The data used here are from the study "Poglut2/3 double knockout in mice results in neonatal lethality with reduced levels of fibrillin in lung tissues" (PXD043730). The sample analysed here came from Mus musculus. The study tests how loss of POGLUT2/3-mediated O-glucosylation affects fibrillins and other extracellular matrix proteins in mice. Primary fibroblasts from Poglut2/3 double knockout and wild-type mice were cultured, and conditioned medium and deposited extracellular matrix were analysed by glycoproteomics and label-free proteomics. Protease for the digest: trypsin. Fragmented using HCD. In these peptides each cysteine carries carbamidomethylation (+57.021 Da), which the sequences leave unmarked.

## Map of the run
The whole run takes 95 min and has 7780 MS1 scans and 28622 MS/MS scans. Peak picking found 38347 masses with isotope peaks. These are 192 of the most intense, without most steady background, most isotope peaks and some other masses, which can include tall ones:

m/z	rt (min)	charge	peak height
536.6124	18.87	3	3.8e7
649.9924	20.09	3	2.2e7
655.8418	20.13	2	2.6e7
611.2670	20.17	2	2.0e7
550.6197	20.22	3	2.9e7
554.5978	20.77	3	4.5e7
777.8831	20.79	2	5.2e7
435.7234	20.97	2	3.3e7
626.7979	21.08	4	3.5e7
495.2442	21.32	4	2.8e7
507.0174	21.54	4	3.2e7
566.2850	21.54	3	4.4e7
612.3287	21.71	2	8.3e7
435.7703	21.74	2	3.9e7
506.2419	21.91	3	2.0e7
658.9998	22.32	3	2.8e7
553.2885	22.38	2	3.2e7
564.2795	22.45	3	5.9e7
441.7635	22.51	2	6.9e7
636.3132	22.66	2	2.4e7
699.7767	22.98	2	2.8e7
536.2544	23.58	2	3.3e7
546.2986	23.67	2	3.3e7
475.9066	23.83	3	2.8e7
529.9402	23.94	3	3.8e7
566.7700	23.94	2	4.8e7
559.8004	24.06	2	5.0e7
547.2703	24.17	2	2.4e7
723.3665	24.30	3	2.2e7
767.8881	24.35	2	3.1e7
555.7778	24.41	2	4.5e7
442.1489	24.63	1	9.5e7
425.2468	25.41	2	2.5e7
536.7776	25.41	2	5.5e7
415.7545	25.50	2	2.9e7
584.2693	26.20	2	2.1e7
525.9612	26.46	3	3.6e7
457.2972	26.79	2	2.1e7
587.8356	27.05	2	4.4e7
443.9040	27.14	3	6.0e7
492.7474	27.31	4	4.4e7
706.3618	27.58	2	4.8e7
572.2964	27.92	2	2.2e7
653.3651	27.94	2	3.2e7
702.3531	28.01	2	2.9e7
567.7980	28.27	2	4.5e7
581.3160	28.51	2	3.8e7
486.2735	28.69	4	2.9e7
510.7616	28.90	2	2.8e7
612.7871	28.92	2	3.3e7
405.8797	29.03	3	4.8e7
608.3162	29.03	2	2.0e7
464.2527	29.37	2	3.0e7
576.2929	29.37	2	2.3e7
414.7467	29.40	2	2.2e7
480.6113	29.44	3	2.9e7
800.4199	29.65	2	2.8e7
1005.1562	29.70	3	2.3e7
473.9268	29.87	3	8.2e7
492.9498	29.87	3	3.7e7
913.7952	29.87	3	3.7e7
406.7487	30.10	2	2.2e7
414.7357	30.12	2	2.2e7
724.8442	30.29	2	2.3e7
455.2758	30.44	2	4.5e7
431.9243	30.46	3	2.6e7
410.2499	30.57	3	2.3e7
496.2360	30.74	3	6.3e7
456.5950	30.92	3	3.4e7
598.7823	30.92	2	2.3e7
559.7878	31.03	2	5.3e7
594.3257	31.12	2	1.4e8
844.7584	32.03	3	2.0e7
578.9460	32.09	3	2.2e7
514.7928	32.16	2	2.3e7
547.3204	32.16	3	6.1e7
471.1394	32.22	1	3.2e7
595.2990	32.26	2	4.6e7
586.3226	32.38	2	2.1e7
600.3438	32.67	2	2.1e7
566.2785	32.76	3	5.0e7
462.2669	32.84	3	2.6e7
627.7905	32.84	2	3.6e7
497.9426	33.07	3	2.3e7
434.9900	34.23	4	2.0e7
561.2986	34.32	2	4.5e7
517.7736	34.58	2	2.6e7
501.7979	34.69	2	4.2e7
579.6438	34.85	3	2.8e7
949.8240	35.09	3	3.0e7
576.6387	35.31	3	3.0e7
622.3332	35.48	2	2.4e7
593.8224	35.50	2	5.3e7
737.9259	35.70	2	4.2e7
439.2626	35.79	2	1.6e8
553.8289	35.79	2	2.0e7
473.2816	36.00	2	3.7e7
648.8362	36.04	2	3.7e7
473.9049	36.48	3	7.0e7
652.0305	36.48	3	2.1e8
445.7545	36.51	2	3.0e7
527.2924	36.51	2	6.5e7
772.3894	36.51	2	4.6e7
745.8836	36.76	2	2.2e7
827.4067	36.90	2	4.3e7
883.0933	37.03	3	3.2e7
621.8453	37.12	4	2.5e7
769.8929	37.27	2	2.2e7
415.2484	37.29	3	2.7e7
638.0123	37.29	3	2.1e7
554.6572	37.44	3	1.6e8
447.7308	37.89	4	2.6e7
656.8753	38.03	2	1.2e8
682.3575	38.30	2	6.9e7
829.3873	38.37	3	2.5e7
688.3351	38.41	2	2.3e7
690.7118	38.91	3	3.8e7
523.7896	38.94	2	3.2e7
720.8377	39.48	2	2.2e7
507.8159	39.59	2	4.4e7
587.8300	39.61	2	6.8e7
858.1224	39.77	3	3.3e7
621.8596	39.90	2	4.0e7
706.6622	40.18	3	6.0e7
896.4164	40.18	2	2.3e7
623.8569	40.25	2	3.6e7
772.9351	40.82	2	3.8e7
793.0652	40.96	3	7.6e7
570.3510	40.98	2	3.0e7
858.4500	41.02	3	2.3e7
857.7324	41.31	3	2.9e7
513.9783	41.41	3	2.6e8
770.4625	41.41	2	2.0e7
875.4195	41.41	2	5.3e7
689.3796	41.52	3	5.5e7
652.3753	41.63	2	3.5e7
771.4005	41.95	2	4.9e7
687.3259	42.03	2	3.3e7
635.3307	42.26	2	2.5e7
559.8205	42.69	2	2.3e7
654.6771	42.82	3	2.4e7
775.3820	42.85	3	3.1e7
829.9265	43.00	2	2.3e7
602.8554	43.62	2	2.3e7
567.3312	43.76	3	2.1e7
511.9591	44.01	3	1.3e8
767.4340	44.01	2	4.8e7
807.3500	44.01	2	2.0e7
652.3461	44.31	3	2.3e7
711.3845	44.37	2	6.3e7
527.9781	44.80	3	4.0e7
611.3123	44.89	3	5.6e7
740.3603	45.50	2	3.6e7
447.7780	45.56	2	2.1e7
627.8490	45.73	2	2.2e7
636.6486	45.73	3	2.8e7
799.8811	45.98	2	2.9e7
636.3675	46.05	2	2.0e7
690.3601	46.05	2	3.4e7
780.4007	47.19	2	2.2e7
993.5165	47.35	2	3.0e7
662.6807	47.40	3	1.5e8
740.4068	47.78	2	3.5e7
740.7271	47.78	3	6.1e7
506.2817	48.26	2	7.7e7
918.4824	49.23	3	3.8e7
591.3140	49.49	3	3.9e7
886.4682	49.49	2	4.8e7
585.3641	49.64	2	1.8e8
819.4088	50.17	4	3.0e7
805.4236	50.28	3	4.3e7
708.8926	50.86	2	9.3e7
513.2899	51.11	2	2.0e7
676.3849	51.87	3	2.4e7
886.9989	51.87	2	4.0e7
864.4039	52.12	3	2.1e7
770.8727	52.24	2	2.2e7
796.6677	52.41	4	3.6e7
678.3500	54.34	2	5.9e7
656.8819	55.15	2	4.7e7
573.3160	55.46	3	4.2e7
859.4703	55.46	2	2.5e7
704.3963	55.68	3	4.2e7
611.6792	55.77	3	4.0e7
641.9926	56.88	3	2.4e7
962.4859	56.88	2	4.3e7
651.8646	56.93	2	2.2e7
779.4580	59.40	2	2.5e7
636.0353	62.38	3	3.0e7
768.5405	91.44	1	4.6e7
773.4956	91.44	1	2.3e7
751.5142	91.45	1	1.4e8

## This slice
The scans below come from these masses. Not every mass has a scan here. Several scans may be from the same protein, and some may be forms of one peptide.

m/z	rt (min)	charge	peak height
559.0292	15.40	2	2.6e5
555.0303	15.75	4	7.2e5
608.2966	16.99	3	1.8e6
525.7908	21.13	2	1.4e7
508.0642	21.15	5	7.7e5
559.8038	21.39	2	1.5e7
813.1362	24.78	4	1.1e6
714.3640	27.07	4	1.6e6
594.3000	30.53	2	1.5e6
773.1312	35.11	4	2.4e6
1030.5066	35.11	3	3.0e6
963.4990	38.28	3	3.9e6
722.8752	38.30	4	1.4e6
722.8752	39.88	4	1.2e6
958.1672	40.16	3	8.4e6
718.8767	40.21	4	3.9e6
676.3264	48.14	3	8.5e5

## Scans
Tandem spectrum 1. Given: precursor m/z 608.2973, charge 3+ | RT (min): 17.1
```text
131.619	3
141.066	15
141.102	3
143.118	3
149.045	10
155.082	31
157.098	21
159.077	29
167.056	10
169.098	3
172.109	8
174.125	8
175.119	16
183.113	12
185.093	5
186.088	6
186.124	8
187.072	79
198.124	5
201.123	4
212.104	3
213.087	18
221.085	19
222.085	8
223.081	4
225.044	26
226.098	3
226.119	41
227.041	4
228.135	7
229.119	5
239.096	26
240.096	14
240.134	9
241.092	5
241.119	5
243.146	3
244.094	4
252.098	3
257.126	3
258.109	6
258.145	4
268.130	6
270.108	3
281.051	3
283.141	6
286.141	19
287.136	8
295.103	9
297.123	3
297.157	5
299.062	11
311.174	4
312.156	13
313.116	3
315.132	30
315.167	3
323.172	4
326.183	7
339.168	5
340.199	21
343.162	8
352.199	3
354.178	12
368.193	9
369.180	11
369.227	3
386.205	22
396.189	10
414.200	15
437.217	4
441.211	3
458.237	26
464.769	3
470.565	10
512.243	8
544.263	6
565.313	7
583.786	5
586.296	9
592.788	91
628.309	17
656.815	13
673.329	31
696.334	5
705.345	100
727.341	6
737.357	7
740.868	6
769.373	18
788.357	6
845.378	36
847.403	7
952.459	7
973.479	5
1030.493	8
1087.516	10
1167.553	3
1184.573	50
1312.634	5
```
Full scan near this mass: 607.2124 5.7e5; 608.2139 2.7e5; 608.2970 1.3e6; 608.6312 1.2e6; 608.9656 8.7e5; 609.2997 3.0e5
Peak identities:
m/z 175.12: y1
m/z 458.24: y4
m/z 586.30: y6
m/z 673.33: y7
m/z 788.36: y8
m/z 845.38: y9
m/z 973.48: y10
m/z 1030.49: y11
m/z 1087.52: y12
m/z 544.26: y12²⁺
m/z 1184.57: y13
m/z 592.79: y13²⁺
m/z 628.31: y14²⁺
m/z 1312.63: y15
m/z 656.82: y15²⁺
m/z 705.35: y16²⁺
m/z 740.87: y17²⁺
m/z 769.37: y18²⁺
m/z 187.07: b2
m/z 286.14: b3
m/z 343.16: b4
m/z 414.20: b5
m/z 287.14: y2-NH3
m/z 441.21: y4-NH3
m/z 512.24: y5-NH3
m/z 1167.55: y13-NH3
m/z 583.79: y13-H2O²⁺
m/z 696.33: y16-H2O²⁺
m/z 268.13: b3-H2O
m/z 396.19: b5-H2O
m/z 159.08: a2
m/z 258.15: a3
m/z 315.17: a4
m/z 386.21: a5
m/z 141.10: int(AP-CO)
m/z 155.08: int(PG)
m/z 157.10: int(VG)
m/z 169.10: int(AP)
m/z 186.12: int(GK)
m/z 201.12: int(EV-CO)
m/z 212.10: int(PGG)
m/z 226.12: int(GAP)
m/z 228.14: int(VGA)
m/z 229.12: int(EV)
m/z 243.15: int(GGK)
m/z 283.14: int(GAPG)
m/z 297.16: int(APGA)
m/z 323.17: int(PGAP)
m/z 340.20: int(PGGK)
m/z 437.22: int(PGAPGG)
Top candidate: GEVGAPGAPGGKGDSGAPGER [0.99]
Source protein: Collagen alpha-1(III) chain (Col3a1, P08121)

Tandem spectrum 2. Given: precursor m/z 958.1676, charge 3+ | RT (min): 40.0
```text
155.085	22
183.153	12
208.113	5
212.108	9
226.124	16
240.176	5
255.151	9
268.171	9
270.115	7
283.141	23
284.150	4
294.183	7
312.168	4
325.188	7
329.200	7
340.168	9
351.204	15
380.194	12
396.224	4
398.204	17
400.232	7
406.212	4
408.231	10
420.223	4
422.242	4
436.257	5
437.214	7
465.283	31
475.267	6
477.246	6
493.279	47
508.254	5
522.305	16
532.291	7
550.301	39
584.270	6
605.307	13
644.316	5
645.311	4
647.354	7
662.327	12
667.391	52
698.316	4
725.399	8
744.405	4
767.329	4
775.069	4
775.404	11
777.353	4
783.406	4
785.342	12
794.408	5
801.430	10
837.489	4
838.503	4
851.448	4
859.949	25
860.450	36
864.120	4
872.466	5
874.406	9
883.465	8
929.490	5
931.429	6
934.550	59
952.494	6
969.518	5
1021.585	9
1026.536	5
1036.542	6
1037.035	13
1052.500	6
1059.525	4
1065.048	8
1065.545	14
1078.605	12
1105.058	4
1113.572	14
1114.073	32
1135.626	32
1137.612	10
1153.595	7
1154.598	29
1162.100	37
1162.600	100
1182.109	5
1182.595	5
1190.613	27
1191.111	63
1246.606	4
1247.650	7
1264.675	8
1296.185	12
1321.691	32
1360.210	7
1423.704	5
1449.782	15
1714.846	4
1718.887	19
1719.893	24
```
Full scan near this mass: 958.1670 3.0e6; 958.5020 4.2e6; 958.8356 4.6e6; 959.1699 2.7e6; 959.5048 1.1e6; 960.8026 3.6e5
Peak identities:
m/z 400.23: y4
m/z 667.39: y7
m/z 934.55: y10
m/z 1021.59: y11
m/z 1078.61: y12
m/z 1135.63: y13
m/z 1264.68: y14
m/z 1321.69: y15
m/z 1449.78: y16
m/z 725.40: y16²⁺
m/z 1718.89: y19
m/z 859.95: y19²⁺
m/z 952.49: y21²⁺
m/z 1036.54: y23²⁺
m/z 1065.05: y24²⁺
m/z 1113.57: y25²⁺
m/z 1162.10: y26²⁺
m/z 1190.61: y27²⁺
m/z 283.14: b4
m/z 380.19: b5
m/z 493.28: b6
m/z 550.30: b7
m/z 647.35: b8
m/z 744.41: b9
m/z 801.43: b10
m/z 969.52: b12
m/z 1026.54: b13
m/z 1154.60: b14
m/z 1423.70: b17
m/z 312.17: y3-NH3
m/z 1247.65: y14-NH3
m/z 1105.06: y25-NH3²⁺
m/z 1153.60: y26-NH3²⁺
m/z 475.27: b6-H2O
m/z 532.29: b7-H2O
m/z 465.28: a6
m/z 522.31: a7
m/z 325.19: int(GPIG)
m/z 396.22: int(PGIAG)
m/z 398.20: int(PGDK)
m/z 420.22: int(PPGPA)
m/z 422.24: int(PGLPG)
m/z 436.26: int(PAGPI)
m/z 477.25: int(PPGPAG)
m/z 508.25: int(PGPAGQ)
m/z 584.27: int(PGDKGE)
m/z 860.45: y19²⁺ 13C
m/z 1037.04: y23²⁺ 13C
m/z 1065.55: y24²⁺ 13C
m/z 1114.07: y25²⁺ 13C
m/z 1191.11: y27²⁺ 13C
m/z 1719.89: y19 13C
Top candidate: GPAGPIGPPGPAGQPGDKGEGGSPGLPGIAGPR [0.90]; else PGAGPIGPPGPAGQPGDKGEGGSPGLPGIAGPR [0.10]
Source protein: Collagen alpha-1(III) chain (Col3a1, P08121)

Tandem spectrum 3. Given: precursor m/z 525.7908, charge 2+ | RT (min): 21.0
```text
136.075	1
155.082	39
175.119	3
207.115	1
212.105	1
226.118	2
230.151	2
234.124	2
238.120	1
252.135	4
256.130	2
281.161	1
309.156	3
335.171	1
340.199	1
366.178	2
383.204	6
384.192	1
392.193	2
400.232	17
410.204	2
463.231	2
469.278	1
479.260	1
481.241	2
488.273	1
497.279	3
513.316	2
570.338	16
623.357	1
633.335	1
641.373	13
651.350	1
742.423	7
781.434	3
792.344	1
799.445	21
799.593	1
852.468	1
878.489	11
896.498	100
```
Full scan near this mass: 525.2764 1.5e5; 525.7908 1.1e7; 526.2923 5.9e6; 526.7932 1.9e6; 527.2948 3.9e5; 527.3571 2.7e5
Peak identities:
m/z 175.12: y1
m/z 400.23: y4
m/z 513.32: y5
m/z 570.34: y6
m/z 641.37: y7
m/z 742.42: y8
m/z 799.45: y9
m/z 896.50: y10
m/z 497.28: y11²⁺
m/z 155.08: b2
m/z 252.14: b3
m/z 309.16: b4
m/z 410.20: b5
m/z 481.24: b6
m/z 651.35: b8
m/z 383.20: y4-NH3
m/z 781.43: y9-H2O
m/z 878.49: y10-H2O
m/z 488.27: y11-H2O²⁺
m/z 234.12: b3-H2O
m/z 392.19: b5-H2O
m/z 463.23: b6-H2O
m/z 633.34: b8-H2O
m/z 281.16: a4
m/z 623.36: a8
m/z 226.12: int(PGA)
m/z 238.12: int(PGT-H2O)
m/z 256.13: int(PGT)
m/z 384.19: int(PGTAG)
Top candidate: GPPGTAGIPGAR [0.99]
Source protein: Collagen alpha-1(III) chain (Col3a1, P08121)

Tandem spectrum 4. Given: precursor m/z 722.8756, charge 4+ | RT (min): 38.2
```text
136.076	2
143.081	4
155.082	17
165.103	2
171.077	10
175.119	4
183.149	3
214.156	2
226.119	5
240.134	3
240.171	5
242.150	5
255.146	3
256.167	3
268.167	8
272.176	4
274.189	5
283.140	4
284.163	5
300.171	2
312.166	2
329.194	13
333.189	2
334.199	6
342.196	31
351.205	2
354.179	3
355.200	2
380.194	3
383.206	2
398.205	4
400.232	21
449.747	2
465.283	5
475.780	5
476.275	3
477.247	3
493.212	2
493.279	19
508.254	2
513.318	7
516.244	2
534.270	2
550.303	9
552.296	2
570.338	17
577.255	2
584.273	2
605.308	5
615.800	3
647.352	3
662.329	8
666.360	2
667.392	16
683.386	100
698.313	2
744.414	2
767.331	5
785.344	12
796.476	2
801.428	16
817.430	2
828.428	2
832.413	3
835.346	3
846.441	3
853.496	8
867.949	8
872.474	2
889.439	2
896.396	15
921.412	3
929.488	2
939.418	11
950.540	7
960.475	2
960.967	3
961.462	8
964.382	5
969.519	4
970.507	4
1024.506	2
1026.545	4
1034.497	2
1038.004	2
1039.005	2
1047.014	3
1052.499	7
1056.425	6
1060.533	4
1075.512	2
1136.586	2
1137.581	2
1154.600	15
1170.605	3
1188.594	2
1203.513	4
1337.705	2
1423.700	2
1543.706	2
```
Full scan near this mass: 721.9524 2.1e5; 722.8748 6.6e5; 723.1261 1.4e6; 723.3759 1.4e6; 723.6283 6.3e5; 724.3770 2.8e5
Against scan 2, this peptide measures about 15.99 Da heavier. Recurring here: scan 2's b8, b9, b10, b12, b13, b14, b17 and y4. Shifted by that mass, divided by the ion's charge: scan 2's y7 to 683.39, y10 to 950.54, y15 to 1337.71, y19²⁺ to 867.95, y21²⁺ to 960.48.
Peak identities:
m/z 175.12: y1
m/z 272.18: y2
m/z 329.19: y3
m/z 165.10: y3²⁺
m/z 400.23: y4
m/z 513.32: y5
m/z 570.34: y6
m/z 683.39: y7
m/z 342.20: y7²⁺
m/z 796.48: y8
m/z 853.50: y9
m/z 950.54: y10
m/z 475.78: y10²⁺
m/z 1337.71: y15
m/z 867.95: y19²⁺
m/z 960.48: y21²⁺
m/z 155.08: b2
m/z 226.12: b3
m/z 283.14: b4
m/z 380.19: b5
m/z 493.28: b6
m/z 550.30: b7
m/z 647.35: b8
m/z 744.41: b9
m/z 801.43: b10
m/z 969.52: b12
m/z 1026.55: b13
m/z 1154.60: b14
m/z 1423.70: b17
m/z 1047.01: b25²⁺
m/z 1188.59: b28²⁺
m/z 255.15: y2-NH3
m/z 312.17: y3-NH3
m/z 383.21: y4-NH3
m/z 666.36: y7-NH3
m/z 1136.59: b14-H2O
m/z 1137.58: b14-NH3
m/z 889.44: b21-NH3²⁺
m/z 960.97: b23-H2O²⁺
m/z 961.46: b23-NH3²⁺
m/z 1038.00: b25-H2O²⁺
m/z 465.28: a6
m/z 143.08: int(P[Oxidation]G-CO)
m/z 171.08: int(P[Oxidation]G)
m/z 242.15: int(GIA)
m/z 268.17: int(GPI)
m/z 284.16: int(GLP[Oxidation])
m/z 354.18: int(PAGQ)
m/z 355.20: int(SPGL)
m/z 398.21: int(PGDK)
m/z 477.25: int(PPGPAG)
m/z 508.25: int(PGPAGQ)
m/z 584.27: int(PGDKGE)
Top candidate: GPAGPIGPPGPAGQPGDKGEGGSPGLP[Oxidation]GIAGPR [0.75]; else something unlisted [0.25]
Source protein: Collagen alpha-1(III) chain (Col3a1, P08121), if the peptide is right

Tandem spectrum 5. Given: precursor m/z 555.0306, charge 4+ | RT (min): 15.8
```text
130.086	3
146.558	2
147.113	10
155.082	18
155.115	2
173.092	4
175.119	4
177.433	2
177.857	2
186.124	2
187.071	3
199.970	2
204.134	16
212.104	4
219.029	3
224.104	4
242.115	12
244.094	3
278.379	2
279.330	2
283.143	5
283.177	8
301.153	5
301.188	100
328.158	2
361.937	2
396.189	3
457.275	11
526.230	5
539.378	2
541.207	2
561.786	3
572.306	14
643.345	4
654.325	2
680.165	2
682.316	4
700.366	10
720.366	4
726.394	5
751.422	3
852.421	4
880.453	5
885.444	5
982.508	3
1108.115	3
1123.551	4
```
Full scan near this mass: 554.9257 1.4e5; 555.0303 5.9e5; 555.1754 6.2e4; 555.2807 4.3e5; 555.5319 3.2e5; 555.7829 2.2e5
Peak identities:
m/z 147.11: y1
m/z 204.13: y2
m/z 301.19: y3
m/z 457.28: y5
m/z 572.31: y6
m/z 643.35: y7
m/z 700.37: y8
m/z 885.44: y11
m/z 982.51: y12
m/z 212.10: b3
m/z 130.09: y1-NH3
m/z 186.12: y2-H2O
m/z 283.18: y3-H2O
m/z 155.08: int(GP)
m/z 187.07: int(GE)
m/z 224.10: int(PGS-H2O)
m/z 242.12: int(PGS)
m/z 244.09: int(GAD)
m/z 283.14: int(PGGA)
m/z 396.19: int(PGSPG)
Top candidate: GGPGSPGPKGEKGEPGGAGADGVPGK [0.90]
Source protein: Collagen alpha-1(III) chain (Col3a1, P08121)

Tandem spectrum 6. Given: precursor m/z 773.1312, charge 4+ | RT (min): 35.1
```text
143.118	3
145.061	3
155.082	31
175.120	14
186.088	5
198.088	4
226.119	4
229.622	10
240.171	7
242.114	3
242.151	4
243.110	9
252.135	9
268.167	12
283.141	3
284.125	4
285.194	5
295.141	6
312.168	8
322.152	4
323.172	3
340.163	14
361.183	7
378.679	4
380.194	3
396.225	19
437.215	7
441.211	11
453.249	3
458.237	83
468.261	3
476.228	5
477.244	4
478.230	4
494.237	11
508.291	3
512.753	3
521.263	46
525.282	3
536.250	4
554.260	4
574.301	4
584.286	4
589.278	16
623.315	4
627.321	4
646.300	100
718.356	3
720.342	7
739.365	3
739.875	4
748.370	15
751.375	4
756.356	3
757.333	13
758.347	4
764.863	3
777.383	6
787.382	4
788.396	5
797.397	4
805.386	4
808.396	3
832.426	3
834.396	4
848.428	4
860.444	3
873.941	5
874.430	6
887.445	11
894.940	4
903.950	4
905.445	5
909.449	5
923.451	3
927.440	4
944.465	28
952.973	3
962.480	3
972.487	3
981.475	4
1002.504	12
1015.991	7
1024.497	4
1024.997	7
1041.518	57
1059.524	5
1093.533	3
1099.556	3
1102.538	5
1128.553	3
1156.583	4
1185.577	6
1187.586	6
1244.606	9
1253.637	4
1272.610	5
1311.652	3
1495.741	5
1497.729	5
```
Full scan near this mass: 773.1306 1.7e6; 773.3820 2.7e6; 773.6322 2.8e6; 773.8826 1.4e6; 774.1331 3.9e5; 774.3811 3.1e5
Peak identities:
m/z 175.12: y1
m/z 361.18: y3
m/z 458.24: y4
m/z 229.62: y4²⁺
m/z 589.28: y5
m/z 295.14: y5²⁺
m/z 646.30: y6
m/z 887.45: y8
m/z 944.47: y9
m/z 1041.52: y10
m/z 521.26: y10²⁺
m/z 1128.55: y11
m/z 1185.58: y12
m/z 1272.61: y13
m/z 1497.73: y16
m/z 923.45: y20²⁺
m/z 186.09: b3
m/z 243.11: b4
m/z 340.16: b5
m/z 437.22: b6
m/z 494.24: b7
m/z 720.34: b9
m/z 962.48: b12
m/z 1187.59: b15
m/z 1244.61: b16
m/z 1495.74: b19
m/z 748.37: b19²⁺
m/z 873.94: b22²⁺
m/z 909.45: b23²⁺
m/z 952.97: b24²⁺
m/z 981.48: b25²⁺
m/z 1025.00: b26²⁺
m/z 441.21: y4-NH3
m/z 756.36: y7-H2O
m/z 757.33: y7-NH3
m/z 378.68: y7-H2O²⁺
m/z 927.44: y9-NH3
m/z 1024.50: y10-NH3
m/z 512.75: y10-NH3²⁺
m/z 584.29: y12-H2O²⁺
m/z 322.15: b5-H2O
m/z 476.23: b7-H2O
m/z 739.37: b19-H2O²⁺
m/z 1015.99: b26-H2O²⁺
m/z 1093.53: b28-NH3²⁺
m/z 312.17: a5
m/z 145.06: int(SG)
m/z 155.08: int(GP)
m/z 226.12: int(AGP)
m/z 242.11: int(GSP)
m/z 242.15: int(LQ)
m/z 252.14: int(GPP)
m/z 268.17: int(PGL)
m/z 283.14: int(GAGP)
m/z 284.13: int(GPE)
m/z 323.17: int(AGPP)
m/z 396.23: int(PGLQ)
m/z 453.25: int(PGLQG)
m/z 477.24: int(PAGPPG)
m/z 478.23: int(PPGPE)
Top candidate: GGAGPPGPEGGKGPAGPPGPPGASGSPGLQGMPGER [0.99]
Source protein: Collagen alpha-1(III) chain (Col3a1, P08121)

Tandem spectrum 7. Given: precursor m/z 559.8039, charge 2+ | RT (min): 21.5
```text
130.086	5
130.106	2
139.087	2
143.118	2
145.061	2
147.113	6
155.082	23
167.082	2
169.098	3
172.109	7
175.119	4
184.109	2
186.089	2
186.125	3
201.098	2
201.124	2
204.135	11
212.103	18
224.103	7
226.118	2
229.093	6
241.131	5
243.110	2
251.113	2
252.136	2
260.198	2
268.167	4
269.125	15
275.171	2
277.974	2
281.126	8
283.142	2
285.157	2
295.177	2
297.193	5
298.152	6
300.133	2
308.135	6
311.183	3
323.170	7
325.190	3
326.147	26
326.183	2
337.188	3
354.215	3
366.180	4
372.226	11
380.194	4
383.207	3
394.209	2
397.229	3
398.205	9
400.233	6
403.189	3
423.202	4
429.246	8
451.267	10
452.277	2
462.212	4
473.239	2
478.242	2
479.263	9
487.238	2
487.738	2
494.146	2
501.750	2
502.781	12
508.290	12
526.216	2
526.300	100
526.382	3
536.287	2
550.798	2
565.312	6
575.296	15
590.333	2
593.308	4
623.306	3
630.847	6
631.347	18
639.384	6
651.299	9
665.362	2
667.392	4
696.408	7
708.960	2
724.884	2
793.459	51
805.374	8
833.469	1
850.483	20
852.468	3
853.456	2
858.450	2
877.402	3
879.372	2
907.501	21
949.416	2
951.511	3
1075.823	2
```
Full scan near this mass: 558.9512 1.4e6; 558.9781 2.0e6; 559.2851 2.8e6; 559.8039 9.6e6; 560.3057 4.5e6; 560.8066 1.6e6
Peak identities:
m/z 147.11: y1
m/z 204.14: y2
m/z 275.17: y3
m/z 372.23: y4
m/z 429.25: y5
m/z 526.30: y6
m/z 639.38: y7
m/z 696.41: y8
m/z 793.46: y9
m/z 397.23: y9²⁺
m/z 850.48: y10
m/z 907.50: y11
m/z 502.78: y12²⁺
m/z 212.10: b3
m/z 269.13: b4
m/z 326.15: b5
m/z 423.20: b6
m/z 593.31: b8
m/z 130.09: y1-NH3
m/z 186.13: y2-H2O
m/z 354.22: y4-H2O
m/z 251.11: b4-H2O
m/z 308.14: b5-H2O
m/z 462.21: b7-H2O
m/z 575.30: b8-H2O
m/z 184.11: a3
m/z 241.13: a4
m/z 298.15: a5
m/z 565.31: a8
m/z 550.80: parent-H2O²⁺
m/z 155.08: int(GP)
m/z 169.10: int(PA)
m/z 226.12: int(GPA)
m/z 252.14: int(PGP)
m/z 268.17: int(PGL)
m/z 283.14: int(GPAG)
m/z 323.17: int(PGPA)
m/z 325.19: int(GPGL)
m/z 366.18: int(PGGPG)
m/z 380.19: int(PGPAG)
m/z 479.26: int(PGGPGL)
Top candidate: GGPGGPGLPGPAGK [0.99]
Source protein: Collagen alpha-1(III) chain (Col3a1, P08121)

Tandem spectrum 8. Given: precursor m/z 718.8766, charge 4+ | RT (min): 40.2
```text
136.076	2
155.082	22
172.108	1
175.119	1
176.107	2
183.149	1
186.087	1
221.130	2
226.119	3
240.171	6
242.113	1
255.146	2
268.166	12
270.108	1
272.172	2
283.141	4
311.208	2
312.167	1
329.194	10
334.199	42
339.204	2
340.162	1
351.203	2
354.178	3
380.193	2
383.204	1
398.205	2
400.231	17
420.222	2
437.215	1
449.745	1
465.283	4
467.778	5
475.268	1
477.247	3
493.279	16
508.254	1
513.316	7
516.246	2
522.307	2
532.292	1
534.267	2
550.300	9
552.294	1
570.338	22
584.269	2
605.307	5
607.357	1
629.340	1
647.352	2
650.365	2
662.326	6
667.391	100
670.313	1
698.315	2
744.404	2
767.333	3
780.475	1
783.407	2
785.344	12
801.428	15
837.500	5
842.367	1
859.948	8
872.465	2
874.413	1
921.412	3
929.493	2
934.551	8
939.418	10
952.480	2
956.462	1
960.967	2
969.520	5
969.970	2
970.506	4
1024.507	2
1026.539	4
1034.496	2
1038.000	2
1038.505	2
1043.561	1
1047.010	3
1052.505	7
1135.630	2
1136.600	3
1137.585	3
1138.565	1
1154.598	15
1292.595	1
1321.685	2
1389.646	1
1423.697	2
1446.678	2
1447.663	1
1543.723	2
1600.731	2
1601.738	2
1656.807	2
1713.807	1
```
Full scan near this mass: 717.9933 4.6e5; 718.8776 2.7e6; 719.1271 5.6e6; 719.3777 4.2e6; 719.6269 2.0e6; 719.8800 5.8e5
Same neutral mass as scan 2, in a different charge state and at about the same time. Shared peaks include scan 2's b17, y4, y7, y10, y13, y15, y19²⁺ and y21²⁺.
Peak identities:
m/z 175.12: y1
m/z 272.17: y2
m/z 329.19: y3
m/z 400.23: y4
m/z 513.32: y5
m/z 570.34: y6
m/z 667.39: y7
m/z 334.20: y7²⁺
m/z 780.48: y8
m/z 837.50: y9
m/z 934.55: y10
m/z 467.78: y10²⁺
m/z 1135.63: y13
m/z 1321.69: y15
m/z 859.95: y19²⁺
m/z 952.48: y21²⁺
m/z 155.08: b2
m/z 226.12: b3
m/z 283.14: b4
m/z 380.19: b5
m/z 493.28: b6
m/z 550.30: b7
m/z 647.35: b8
m/z 744.40: b9
m/z 801.43: b10
m/z 969.52: b12
m/z 1026.54: b13
m/z 1154.60: b14
m/z 1423.70: b17
m/z 969.97: b23²⁺
m/z 1047.01: b25²⁺
m/z 255.15: y2-NH3
m/z 312.17: y3-NH3
m/z 383.20: y4-NH3
m/z 650.37: y7-NH3
m/z 475.27: b6-H2O
m/z 532.29: b7-H2O
m/z 629.34: b8-H2O
m/z 960.97: b23-H2O²⁺
m/z 1038.00: b25-H2O²⁺
m/z 465.28: a6
m/z 522.31: a7
m/z 186.09: int(GQ)
m/z 242.11: int(GSP)
m/z 268.17: int(GPI)
m/z 270.11: int(PGD)
m/z 339.20: int(AGPI)
m/z 340.16: int(GQPG)
m/z 354.18: int(PAGQ)
m/z 398.21: int(PGDK)
m/z 420.22: int(PPGPA)
m/z 477.25: int(PPGPAG)
m/z 508.25: int(PGPAGQ)
m/z 584.27: int(PGDKGE)
m/z 1038.51: b25-H2O²⁺ 13C
Top candidate: GPAGPIGPPGPAGQPGDKGEGGSPGLPGIAGPR [0.98]
Source protein: Collagen alpha-1(III) chain (Col3a1, P08121)

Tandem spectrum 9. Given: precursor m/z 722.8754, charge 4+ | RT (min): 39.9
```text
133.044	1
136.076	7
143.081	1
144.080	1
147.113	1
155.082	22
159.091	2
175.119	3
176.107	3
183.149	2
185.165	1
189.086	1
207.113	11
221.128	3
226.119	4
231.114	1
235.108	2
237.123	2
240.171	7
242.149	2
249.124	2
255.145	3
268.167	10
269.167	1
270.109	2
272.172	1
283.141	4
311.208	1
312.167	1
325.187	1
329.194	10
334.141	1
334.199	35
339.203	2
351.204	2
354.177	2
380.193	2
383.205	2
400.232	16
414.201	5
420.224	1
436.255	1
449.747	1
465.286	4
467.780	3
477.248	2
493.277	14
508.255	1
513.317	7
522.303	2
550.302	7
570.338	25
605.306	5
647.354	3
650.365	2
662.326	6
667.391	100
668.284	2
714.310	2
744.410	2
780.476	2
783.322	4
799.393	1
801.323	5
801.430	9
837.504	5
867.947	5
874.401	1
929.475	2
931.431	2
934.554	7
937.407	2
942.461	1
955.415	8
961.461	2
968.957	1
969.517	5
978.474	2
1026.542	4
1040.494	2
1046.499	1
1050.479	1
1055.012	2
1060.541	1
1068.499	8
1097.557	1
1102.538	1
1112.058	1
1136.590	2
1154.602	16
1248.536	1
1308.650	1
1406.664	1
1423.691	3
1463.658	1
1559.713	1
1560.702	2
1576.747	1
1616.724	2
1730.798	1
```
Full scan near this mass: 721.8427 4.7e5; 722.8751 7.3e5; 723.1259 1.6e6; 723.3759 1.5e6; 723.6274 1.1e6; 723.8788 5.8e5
Peak identities: no assignments
Top candidate: unidentified

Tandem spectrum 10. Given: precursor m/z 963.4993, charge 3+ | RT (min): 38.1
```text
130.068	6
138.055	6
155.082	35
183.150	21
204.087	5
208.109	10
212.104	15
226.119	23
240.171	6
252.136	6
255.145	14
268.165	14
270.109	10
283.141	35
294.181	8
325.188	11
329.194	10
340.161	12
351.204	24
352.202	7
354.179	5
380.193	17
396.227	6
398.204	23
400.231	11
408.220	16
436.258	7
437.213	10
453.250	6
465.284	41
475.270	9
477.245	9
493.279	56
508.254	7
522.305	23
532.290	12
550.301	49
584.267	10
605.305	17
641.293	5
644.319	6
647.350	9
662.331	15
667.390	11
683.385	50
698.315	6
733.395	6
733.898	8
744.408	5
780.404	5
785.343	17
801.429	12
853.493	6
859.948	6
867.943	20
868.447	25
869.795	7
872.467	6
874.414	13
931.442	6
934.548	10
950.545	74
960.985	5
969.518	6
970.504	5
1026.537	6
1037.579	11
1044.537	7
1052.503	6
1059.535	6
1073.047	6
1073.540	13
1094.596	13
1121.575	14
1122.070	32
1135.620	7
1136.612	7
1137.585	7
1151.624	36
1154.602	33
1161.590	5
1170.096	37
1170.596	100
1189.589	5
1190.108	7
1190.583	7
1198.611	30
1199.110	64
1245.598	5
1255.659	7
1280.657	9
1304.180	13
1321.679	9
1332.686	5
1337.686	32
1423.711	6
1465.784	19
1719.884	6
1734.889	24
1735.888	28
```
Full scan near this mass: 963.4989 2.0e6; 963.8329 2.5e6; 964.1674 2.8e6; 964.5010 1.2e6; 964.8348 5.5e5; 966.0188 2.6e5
Compared with scan 2, this peptide measures about 16.00 Da heavier. The peaks in common include that scan's b8, b9, b10, b12, b13, b14, b17 and y4. Shifted by that mass: scan 2's y7 to 683.39, y10 to 950.55, y11 to 1037.58, y12 to 1094.60, y13 to 1151.62.
Peak identities:
m/z 329.19: y3
m/z 400.23: y4
m/z 683.39: y7
m/z 853.49: y9
m/z 950.55: y10
m/z 1037.58: y11
m/z 1094.60: y12
m/z 1151.62: y13
m/z 1280.66: y14
m/z 1337.69: y15
m/z 1465.78: y16
m/z 733.40: y16²⁺
m/z 1734.89: y19
m/z 867.94: y19²⁺
m/z 1044.54: y23²⁺
m/z 1073.05: y24²⁺
m/z 1121.58: y25²⁺
m/z 1170.10: y26²⁺
m/z 1198.61: y27²⁺
m/z 155.08: b2
m/z 226.12: b3
m/z 283.14: b4
m/z 380.19: b5
m/z 493.28: b6
m/z 550.30: b7
m/z 647.35: b8
m/z 744.41: b9
m/z 801.43: b10
m/z 969.52: b12
m/z 1026.54: b13
m/z 1154.60: b14
m/z 1423.71: b17
m/z 255.15: y2-NH3
m/z 1161.59: y26-NH3²⁺
m/z 1189.59: y27-H2O²⁺
m/z 208.11: b3-H2O
m/z 475.27: b6-H2O
m/z 532.29: b7-H2O
m/z 1137.59: b14-NH3
m/z 352.20: a5
m/z 465.28: a6
m/z 522.31: a7
m/z 252.14: int(GPP)
m/z 268.17: int(GPI)
m/z 270.11: int(PGD)
m/z 325.19: int(GPIG)
m/z 340.16: int(GQPG)
m/z 354.18: int(PAGQ)
m/z 398.20: int(PGDK)
m/z 436.26: int(PAGPI)
m/z 477.25: int(PPGPAG)
m/z 508.25: int(PGPAGQ)
m/z 584.27: int(PGDKGE)
m/z 733.90: y16²⁺ 13C
m/z 868.45: y19²⁺ 13C
m/z 1073.54: y24²⁺ 13C
m/z 1122.07: y25²⁺ 13C
m/z 1170.60: y26²⁺ 13C
m/z 1199.11: y27²⁺ 13C
m/z 1735.89: y19 13C
Top candidate: GPAGPIGPPGPAGQPGDKGEGGSPGLP[Oxidation]GIAGPR [0.70]; else something unlisted [0.30]
Source protein: Collagen alpha-1(III) chain (Col3a1, P08121), if the peptide is right

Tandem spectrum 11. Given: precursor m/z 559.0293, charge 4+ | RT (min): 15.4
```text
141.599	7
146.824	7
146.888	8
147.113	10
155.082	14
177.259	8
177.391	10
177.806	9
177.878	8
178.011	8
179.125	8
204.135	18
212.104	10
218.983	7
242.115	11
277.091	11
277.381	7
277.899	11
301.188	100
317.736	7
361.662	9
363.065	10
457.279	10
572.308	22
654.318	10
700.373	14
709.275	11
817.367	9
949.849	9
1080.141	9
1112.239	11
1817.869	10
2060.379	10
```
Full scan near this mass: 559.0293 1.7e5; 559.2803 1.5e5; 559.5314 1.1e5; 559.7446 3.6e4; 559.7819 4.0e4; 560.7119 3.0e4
Peak identities:
m/z 147.11: y1
m/z 204.14: y2
m/z 301.19: y3
m/z 457.28: y5
m/z 572.31: y6
m/z 700.37: y8
m/z 212.10: b3
m/z 155.08: int(GP)
m/z 242.12: int(PGS)
Top candidate: GGPGSP[Oxidation]GPKGEKGEPGGAGADGVPGK [0.15]; else GGPGSPGPKGEKGEP[Oxidation]GGAGADGVPGK [0.15]; else GGP[Oxidation]GSPGPKGEKGEPGGAGADGVPGK [0.05]; else something unlisted [0.65]
Source protein: Collagen alpha-1(III) chain (Col3a1, P08121), if the peptide is right

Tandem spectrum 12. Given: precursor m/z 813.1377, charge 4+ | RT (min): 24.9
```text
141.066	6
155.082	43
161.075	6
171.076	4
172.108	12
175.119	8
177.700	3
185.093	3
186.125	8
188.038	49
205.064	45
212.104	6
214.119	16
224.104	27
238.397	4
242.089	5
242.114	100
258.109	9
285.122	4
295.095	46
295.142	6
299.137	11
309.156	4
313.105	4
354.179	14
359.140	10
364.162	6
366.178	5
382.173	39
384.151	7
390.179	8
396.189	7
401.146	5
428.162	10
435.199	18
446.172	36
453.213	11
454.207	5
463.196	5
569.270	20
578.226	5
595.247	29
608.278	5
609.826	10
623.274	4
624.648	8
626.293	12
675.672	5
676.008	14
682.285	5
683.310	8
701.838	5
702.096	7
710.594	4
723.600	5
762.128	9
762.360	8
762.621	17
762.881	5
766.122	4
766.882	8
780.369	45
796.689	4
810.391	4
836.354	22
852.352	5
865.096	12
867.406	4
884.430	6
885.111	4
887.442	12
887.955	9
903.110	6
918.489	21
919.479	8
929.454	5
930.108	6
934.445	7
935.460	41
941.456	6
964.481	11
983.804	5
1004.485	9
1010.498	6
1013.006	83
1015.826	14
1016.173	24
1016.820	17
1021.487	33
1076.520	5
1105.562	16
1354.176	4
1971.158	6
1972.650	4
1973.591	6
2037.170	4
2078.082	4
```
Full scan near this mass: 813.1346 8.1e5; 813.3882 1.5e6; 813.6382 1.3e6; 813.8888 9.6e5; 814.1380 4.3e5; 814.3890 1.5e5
Peak identities:
m/z 175.12: y1
m/z 918.49: y10
m/z 609.83: y13²⁺
m/z 766.88: y16²⁺
m/z 810.39: y17²⁺
m/z 887.44: y19²⁺
m/z 964.48: y21²⁺
m/z 1013.01: y22²⁺
m/z 675.67: y22³⁺
m/z 1105.56: y24²⁺
m/z 865.10: y28³⁺
m/z 1354.18: y30²⁺
m/z 903.11: y30³⁺
m/z 935.46: y31³⁺
m/z 1015.83: y34³⁺
m/z 762.13: y34⁴⁺
m/z 205.06: b2
m/z 359.14: b4
m/z 446.17: b5
m/z 1004.49: y22-NH3²⁺
m/z 141.07: b2-CH4SO
m/z 295.14: b4-CH4SO
m/z 382.17: b5-CH4SO
m/z 428.16: b5-H2O
m/z 212.10: int(PGG)
m/z 224.10: int(PGS-H2O)
m/z 242.11: int(PGS)
m/z 299.14: int(GSPG)
m/z 309.16: int(PGGP)
m/z 366.18: int(PGGPG)
m/z 384.15: int(PGND)
m/z 396.19: int(PGSPG)
m/z 453.21: int(PGSPGG)
m/z 569.27: int(PGNDGK)
Top candidate: GM[Oxidation]PGSPGGPGNDGKPGPPGSQGESGRPGPPGPSGPR [0.90]
Source protein: Collagen alpha-1(III) chain (Col3a1, P08121)

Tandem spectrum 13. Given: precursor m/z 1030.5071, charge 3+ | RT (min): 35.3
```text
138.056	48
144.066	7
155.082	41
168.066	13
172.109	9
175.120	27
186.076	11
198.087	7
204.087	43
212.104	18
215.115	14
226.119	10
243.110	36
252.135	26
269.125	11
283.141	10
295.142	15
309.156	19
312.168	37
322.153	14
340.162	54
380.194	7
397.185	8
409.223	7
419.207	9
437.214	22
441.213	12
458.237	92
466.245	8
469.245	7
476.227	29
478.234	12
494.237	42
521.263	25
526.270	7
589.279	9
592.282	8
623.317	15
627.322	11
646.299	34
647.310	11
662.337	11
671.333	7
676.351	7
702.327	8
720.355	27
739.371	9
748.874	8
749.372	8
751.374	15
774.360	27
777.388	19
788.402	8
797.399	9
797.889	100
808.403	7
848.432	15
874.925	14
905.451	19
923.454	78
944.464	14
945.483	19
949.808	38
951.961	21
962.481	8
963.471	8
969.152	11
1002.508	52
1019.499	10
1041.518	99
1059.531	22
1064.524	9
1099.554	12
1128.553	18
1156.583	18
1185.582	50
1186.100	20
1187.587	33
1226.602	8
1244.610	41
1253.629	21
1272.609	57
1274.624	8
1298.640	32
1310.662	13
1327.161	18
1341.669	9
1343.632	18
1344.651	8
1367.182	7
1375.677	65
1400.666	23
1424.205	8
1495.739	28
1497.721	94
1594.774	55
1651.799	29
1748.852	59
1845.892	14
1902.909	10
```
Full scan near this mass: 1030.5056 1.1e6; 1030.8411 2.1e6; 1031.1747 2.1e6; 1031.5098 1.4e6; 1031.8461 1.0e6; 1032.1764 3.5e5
The same neutral mass as scan 6, at another charge and at about the same time. Recurring here: that scan's y9, y10, y10²⁺, y11, y12, y13, y16 and y20²⁺.
Peak identities:
m/z 175.12: y1
m/z 458.24: y4
m/z 589.28: y5
m/z 295.14: y5²⁺
m/z 646.30: y6
m/z 774.36: y7
m/z 944.46: y9
m/z 1041.52: y10
m/z 521.26: y10²⁺
m/z 1128.55: y11
m/z 1185.58: y12
m/z 1272.61: y13
m/z 1343.63: y14
m/z 1400.67: y15
m/z 1497.72: y16
m/z 749.37: y16²⁺
m/z 1594.77: y17
m/z 797.89: y17²⁺
m/z 1651.80: y18
m/z 1748.85: y19
m/z 874.93: y19²⁺
m/z 1845.89: y20
m/z 923.45: y20²⁺
m/z 1902.91: y21
m/z 951.96: y21²⁺
m/z 1064.52: y24²⁺
m/z 1298.64: y29²⁺
m/z 1327.16: y30²⁺
m/z 1375.68: y31²⁺
m/z 1424.21: y32²⁺
m/z 243.11: b4
m/z 340.16: b5
m/z 437.21: b6
m/z 494.24: b7
m/z 962.48: b12
m/z 1019.50: b13
m/z 1187.59: b15
m/z 1244.61: b16
m/z 1341.67: b17
m/z 671.33: b17²⁺
m/z 1495.74: b19
m/z 441.21: y4-NH3
m/z 322.15: b5-H2O
m/z 419.21: b6-H2O
m/z 476.23: b7-H2O
m/z 702.33: b9-H2O
m/z 1226.60: b16-H2O
m/z 662.34: b17-H2O²⁺
m/z 739.37: b19-H2O²⁺
m/z 215.12: a4
m/z 312.17: a5
m/z 409.22: a6
m/z 466.25: a7
m/z 155.08: int(GP)
m/z 226.12: int(AGP)
m/z 252.14: int(GPP)
m/z 283.14: int(GAGP)
m/z 309.16: int(GPPG)
m/z 469.25: int(PEGGK)
m/z 478.23: int(PPGPE)
Top candidate: GGAGPPGPEGGKGPAGPPGPPGASGSPGLQGMPGER [0.99]
Source protein: Collagen alpha-1(III) chain (Col3a1, P08121)

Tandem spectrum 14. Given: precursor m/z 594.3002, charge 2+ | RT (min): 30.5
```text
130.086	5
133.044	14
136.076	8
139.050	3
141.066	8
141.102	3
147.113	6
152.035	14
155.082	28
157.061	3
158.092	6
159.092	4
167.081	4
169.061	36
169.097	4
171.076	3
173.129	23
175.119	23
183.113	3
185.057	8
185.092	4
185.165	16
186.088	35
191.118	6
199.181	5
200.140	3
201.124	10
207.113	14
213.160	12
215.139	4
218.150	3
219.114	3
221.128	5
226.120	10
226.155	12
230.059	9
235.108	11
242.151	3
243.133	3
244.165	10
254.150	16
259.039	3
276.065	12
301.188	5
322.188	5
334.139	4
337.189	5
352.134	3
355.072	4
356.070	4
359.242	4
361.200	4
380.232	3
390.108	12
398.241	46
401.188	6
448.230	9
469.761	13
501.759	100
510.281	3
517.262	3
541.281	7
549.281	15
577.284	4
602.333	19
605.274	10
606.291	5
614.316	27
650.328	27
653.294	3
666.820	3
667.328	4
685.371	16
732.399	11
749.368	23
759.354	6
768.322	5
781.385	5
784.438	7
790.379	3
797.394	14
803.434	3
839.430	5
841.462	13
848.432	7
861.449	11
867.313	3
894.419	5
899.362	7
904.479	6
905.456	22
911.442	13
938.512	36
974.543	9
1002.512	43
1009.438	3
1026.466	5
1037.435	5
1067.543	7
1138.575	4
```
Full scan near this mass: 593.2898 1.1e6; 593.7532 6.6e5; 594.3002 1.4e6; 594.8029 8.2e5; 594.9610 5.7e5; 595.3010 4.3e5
Peak identities:
m/z 147.11: y1
m/z 244.17: y2
m/z 301.19: y3
m/z 398.24: y4
m/z 602.33: y6
m/z 749.37: y7
m/z 848.43: y8
m/z 905.46: y9
m/z 1002.51: y10
m/z 501.76: y10²⁺
m/z 186.09: b2
m/z 130.09: y1-NH3
m/z 226.16: y2-H2O
m/z 380.23: y4-H2O
m/z 685.37: y7-CH4SO
m/z 784.44: y8-CH4SO
m/z 841.46: y9-CH4SO
m/z 938.51: y10-CH4SO
m/z 469.76: y10-CH4SO²⁺
m/z 169.06: b2-NH3
m/z 158.09: a2
m/z 254.15: int(PGV)
m/z 352.13: int(M[Oxidation]GF)
m/z 401.19: int(PGVM[Oxidation])
m/z 605.27: int(PGVM[Oxidation]GF)
Top candidate: GQPGVM[Oxidation]GFPGPK [0.99]
Source protein: Collagen alpha-1(III) chain (Col3a1, P08121) (or a close relative)

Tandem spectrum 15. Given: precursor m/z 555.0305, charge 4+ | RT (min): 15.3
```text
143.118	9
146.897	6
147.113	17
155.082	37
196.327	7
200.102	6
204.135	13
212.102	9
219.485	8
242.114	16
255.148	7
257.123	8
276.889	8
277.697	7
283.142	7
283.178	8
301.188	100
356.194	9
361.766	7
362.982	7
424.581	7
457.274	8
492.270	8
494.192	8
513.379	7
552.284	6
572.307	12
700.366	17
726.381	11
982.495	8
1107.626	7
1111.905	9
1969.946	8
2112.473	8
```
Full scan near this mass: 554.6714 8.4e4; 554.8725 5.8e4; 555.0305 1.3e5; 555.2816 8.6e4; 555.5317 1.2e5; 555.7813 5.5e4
Same precursor as scan 5 and at about the same time. Shared peaks include that scan's b3, y1, y2, y3, y5, y6, y8 and y12.
Peak identities:
m/z 147.11: y1
m/z 204.14: y2
m/z 301.19: y3
m/z 457.27: y5
m/z 572.31: y6
m/z 700.37: y8
m/z 982.50: y12
m/z 212.10: b3
m/z 283.18: y3-H2O
m/z 155.08: int(GP)
m/z 200.10: int(AGA)
m/z 242.11: int(PGS)
m/z 257.12: int(GAGA)
m/z 283.14: int(PGGA)
Top candidate: GGPGSPGPKGEKGEPGGAGADGVPGK [0.90]
Source protein: Collagen alpha-1(III) chain (Col3a1, P08121)

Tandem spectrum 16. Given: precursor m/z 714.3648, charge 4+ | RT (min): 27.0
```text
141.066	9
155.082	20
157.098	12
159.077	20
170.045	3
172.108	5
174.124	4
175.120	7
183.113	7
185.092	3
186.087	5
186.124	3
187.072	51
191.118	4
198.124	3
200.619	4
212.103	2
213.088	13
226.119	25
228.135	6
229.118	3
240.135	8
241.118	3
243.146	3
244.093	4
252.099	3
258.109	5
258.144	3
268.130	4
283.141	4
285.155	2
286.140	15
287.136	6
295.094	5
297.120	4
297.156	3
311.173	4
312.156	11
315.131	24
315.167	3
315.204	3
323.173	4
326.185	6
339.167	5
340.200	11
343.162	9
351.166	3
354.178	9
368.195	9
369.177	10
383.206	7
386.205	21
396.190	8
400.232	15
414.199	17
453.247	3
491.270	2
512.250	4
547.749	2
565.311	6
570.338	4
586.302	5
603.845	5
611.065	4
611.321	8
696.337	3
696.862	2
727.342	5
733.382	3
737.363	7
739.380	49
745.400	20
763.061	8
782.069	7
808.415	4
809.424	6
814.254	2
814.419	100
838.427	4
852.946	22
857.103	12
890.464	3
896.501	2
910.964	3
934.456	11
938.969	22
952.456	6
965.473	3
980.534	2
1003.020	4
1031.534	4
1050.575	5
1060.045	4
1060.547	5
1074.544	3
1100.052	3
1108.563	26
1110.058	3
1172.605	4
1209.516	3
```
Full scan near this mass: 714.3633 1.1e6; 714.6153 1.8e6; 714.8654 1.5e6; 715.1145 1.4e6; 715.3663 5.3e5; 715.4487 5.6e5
Compared with scan 1, this peptide measures about 1031.56 Da heavier. The peaks in common include that scan's b2, b3, b4, b5 and y1. Shifted by that mass, divided by the ion's charge: scan 1's y12²⁺ to 1060.05 (y24²⁺ here), y13²⁺ to 1108.56 (y25²⁺ here), y15²⁺ to 1172.61 (y27²⁺ here).
Peak identities:
m/z 175.12: y1
m/z 400.23: y4
m/z 200.62: y4²⁺
m/z 570.34: y6
m/z 896.50: y10
m/z 1050.58: y12
m/z 603.85: y13²⁺
m/z 745.40: y16²⁺
m/z 809.42: y18²⁺
m/z 852.95: y19²⁺
m/z 938.97: y21²⁺
m/z 1003.02: y22²⁺
m/z 1031.53: y23²⁺
m/z 1060.05: y24²⁺
m/z 1108.56: y25²⁺
m/z 739.38: y25³⁺
m/z 763.06: y26³⁺
m/z 1172.61: y27²⁺
m/z 782.07: y27³⁺
m/z 814.42: y28³⁺
m/z 857.10: y30³⁺
m/z 187.07: b2
m/z 286.14: b3
m/z 343.16: b4
m/z 414.20: b5
m/z 383.21: y4-NH3
m/z 1100.05: y25-NH3²⁺
m/z 268.13: b3-H2O
m/z 396.19: b5-H2O
m/z 159.08: a2
m/z 258.14: a3
m/z 315.17: a4
m/z 386.21: a5
m/z 155.08: int(PG)
m/z 157.10: int(VG)
m/z 186.12: int(GK)
m/z 212.10: int(PGG)
m/z 226.12: int(GAP)
m/z 228.14: int(VGA)
m/z 229.12: int(EV)
m/z 243.15: int(GGK)
m/z 283.14: int(GAPG)
m/z 287.14: int(GTAG)
m/z 297.16: int(APGA)
m/z 323.17: int(PGAP)
m/z 340.20: int(PGGK)
m/z 512.25: int(PGGKGD)
m/z 1060.55: y24²⁺ 13C
Top candidate: GEVGAPGAPGGKGDSGAPGERGPPGTAGIPGAR [0.99]
Source protein: Collagen alpha-1(III) chain (Col3a1, P08121)

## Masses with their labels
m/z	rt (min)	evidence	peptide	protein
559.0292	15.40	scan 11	GGPGSP[Oxidation]GPKGEKGEPGGAGADGVPGK (only a guess)	Col3a1, if the peptide is right
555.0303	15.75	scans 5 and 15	GGPGSPGPKGEKGEPGGAGADGVPGK	Col3a1
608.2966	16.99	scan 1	GEVGAPGAPGGKGDSGAPGER	Col3a1
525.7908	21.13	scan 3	GPPGTAGIPGAR	Col3a1
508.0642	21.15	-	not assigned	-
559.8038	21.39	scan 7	GGPGGPGLPGPAGK	Col3a1
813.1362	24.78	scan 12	GM[Oxidation]PGSPGGPGNDGKPGPPGSQGESGRPGPPGPSGPR	Col3a1
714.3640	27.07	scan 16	GEVGAPGAPGGKGDSGAPGERGPPGTAGIPGAR	Col3a1
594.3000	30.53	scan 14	GQPGVM[Oxidation]GFPGPK	Col3a1 (or a close relative)
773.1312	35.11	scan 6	GGAGPPGPEGGKGPAGPPGPPGASGSPGLQGMPGER	Col3a1
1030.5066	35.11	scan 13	GGAGPPGPEGGKGPAGPPGPPGASGSPGLQGMPGER	Col3a1
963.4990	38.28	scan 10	GPAGPIGPPGPAGQPGDKGEGGSPGLP[Oxidation]GIAGPR (uncertain)	Col3a1, if the peptide is right
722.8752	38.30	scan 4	GPAGPIGPPGPAGQPGDKGEGGSPGLP[Oxidation]GIAGPR (uncertain)	Col3a1, if the peptide is right
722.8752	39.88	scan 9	not assigned	-
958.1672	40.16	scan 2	GPAGPIGPPGPAGQPGDKGEGGSPGLPGIAGPR	Col3a1
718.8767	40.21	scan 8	GPAGPIGPPGPAGQPGDKGEGGSPGLPGIAGPR	Col3a1
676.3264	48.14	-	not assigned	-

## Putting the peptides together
- Scans 1, 2, 3, 5, 6, 7, 8, 12, 13, 14, 15 and 16: 9 peptides of Collagen alpha-1(III) chain (Col3a1, P08121). These scans cover residues 536-583, 596-609, 662-756 and 761-793 of its 1464 residues. 1 of the peptides could also come from a close relative. Scans 4, 10 and 11 may belong here too.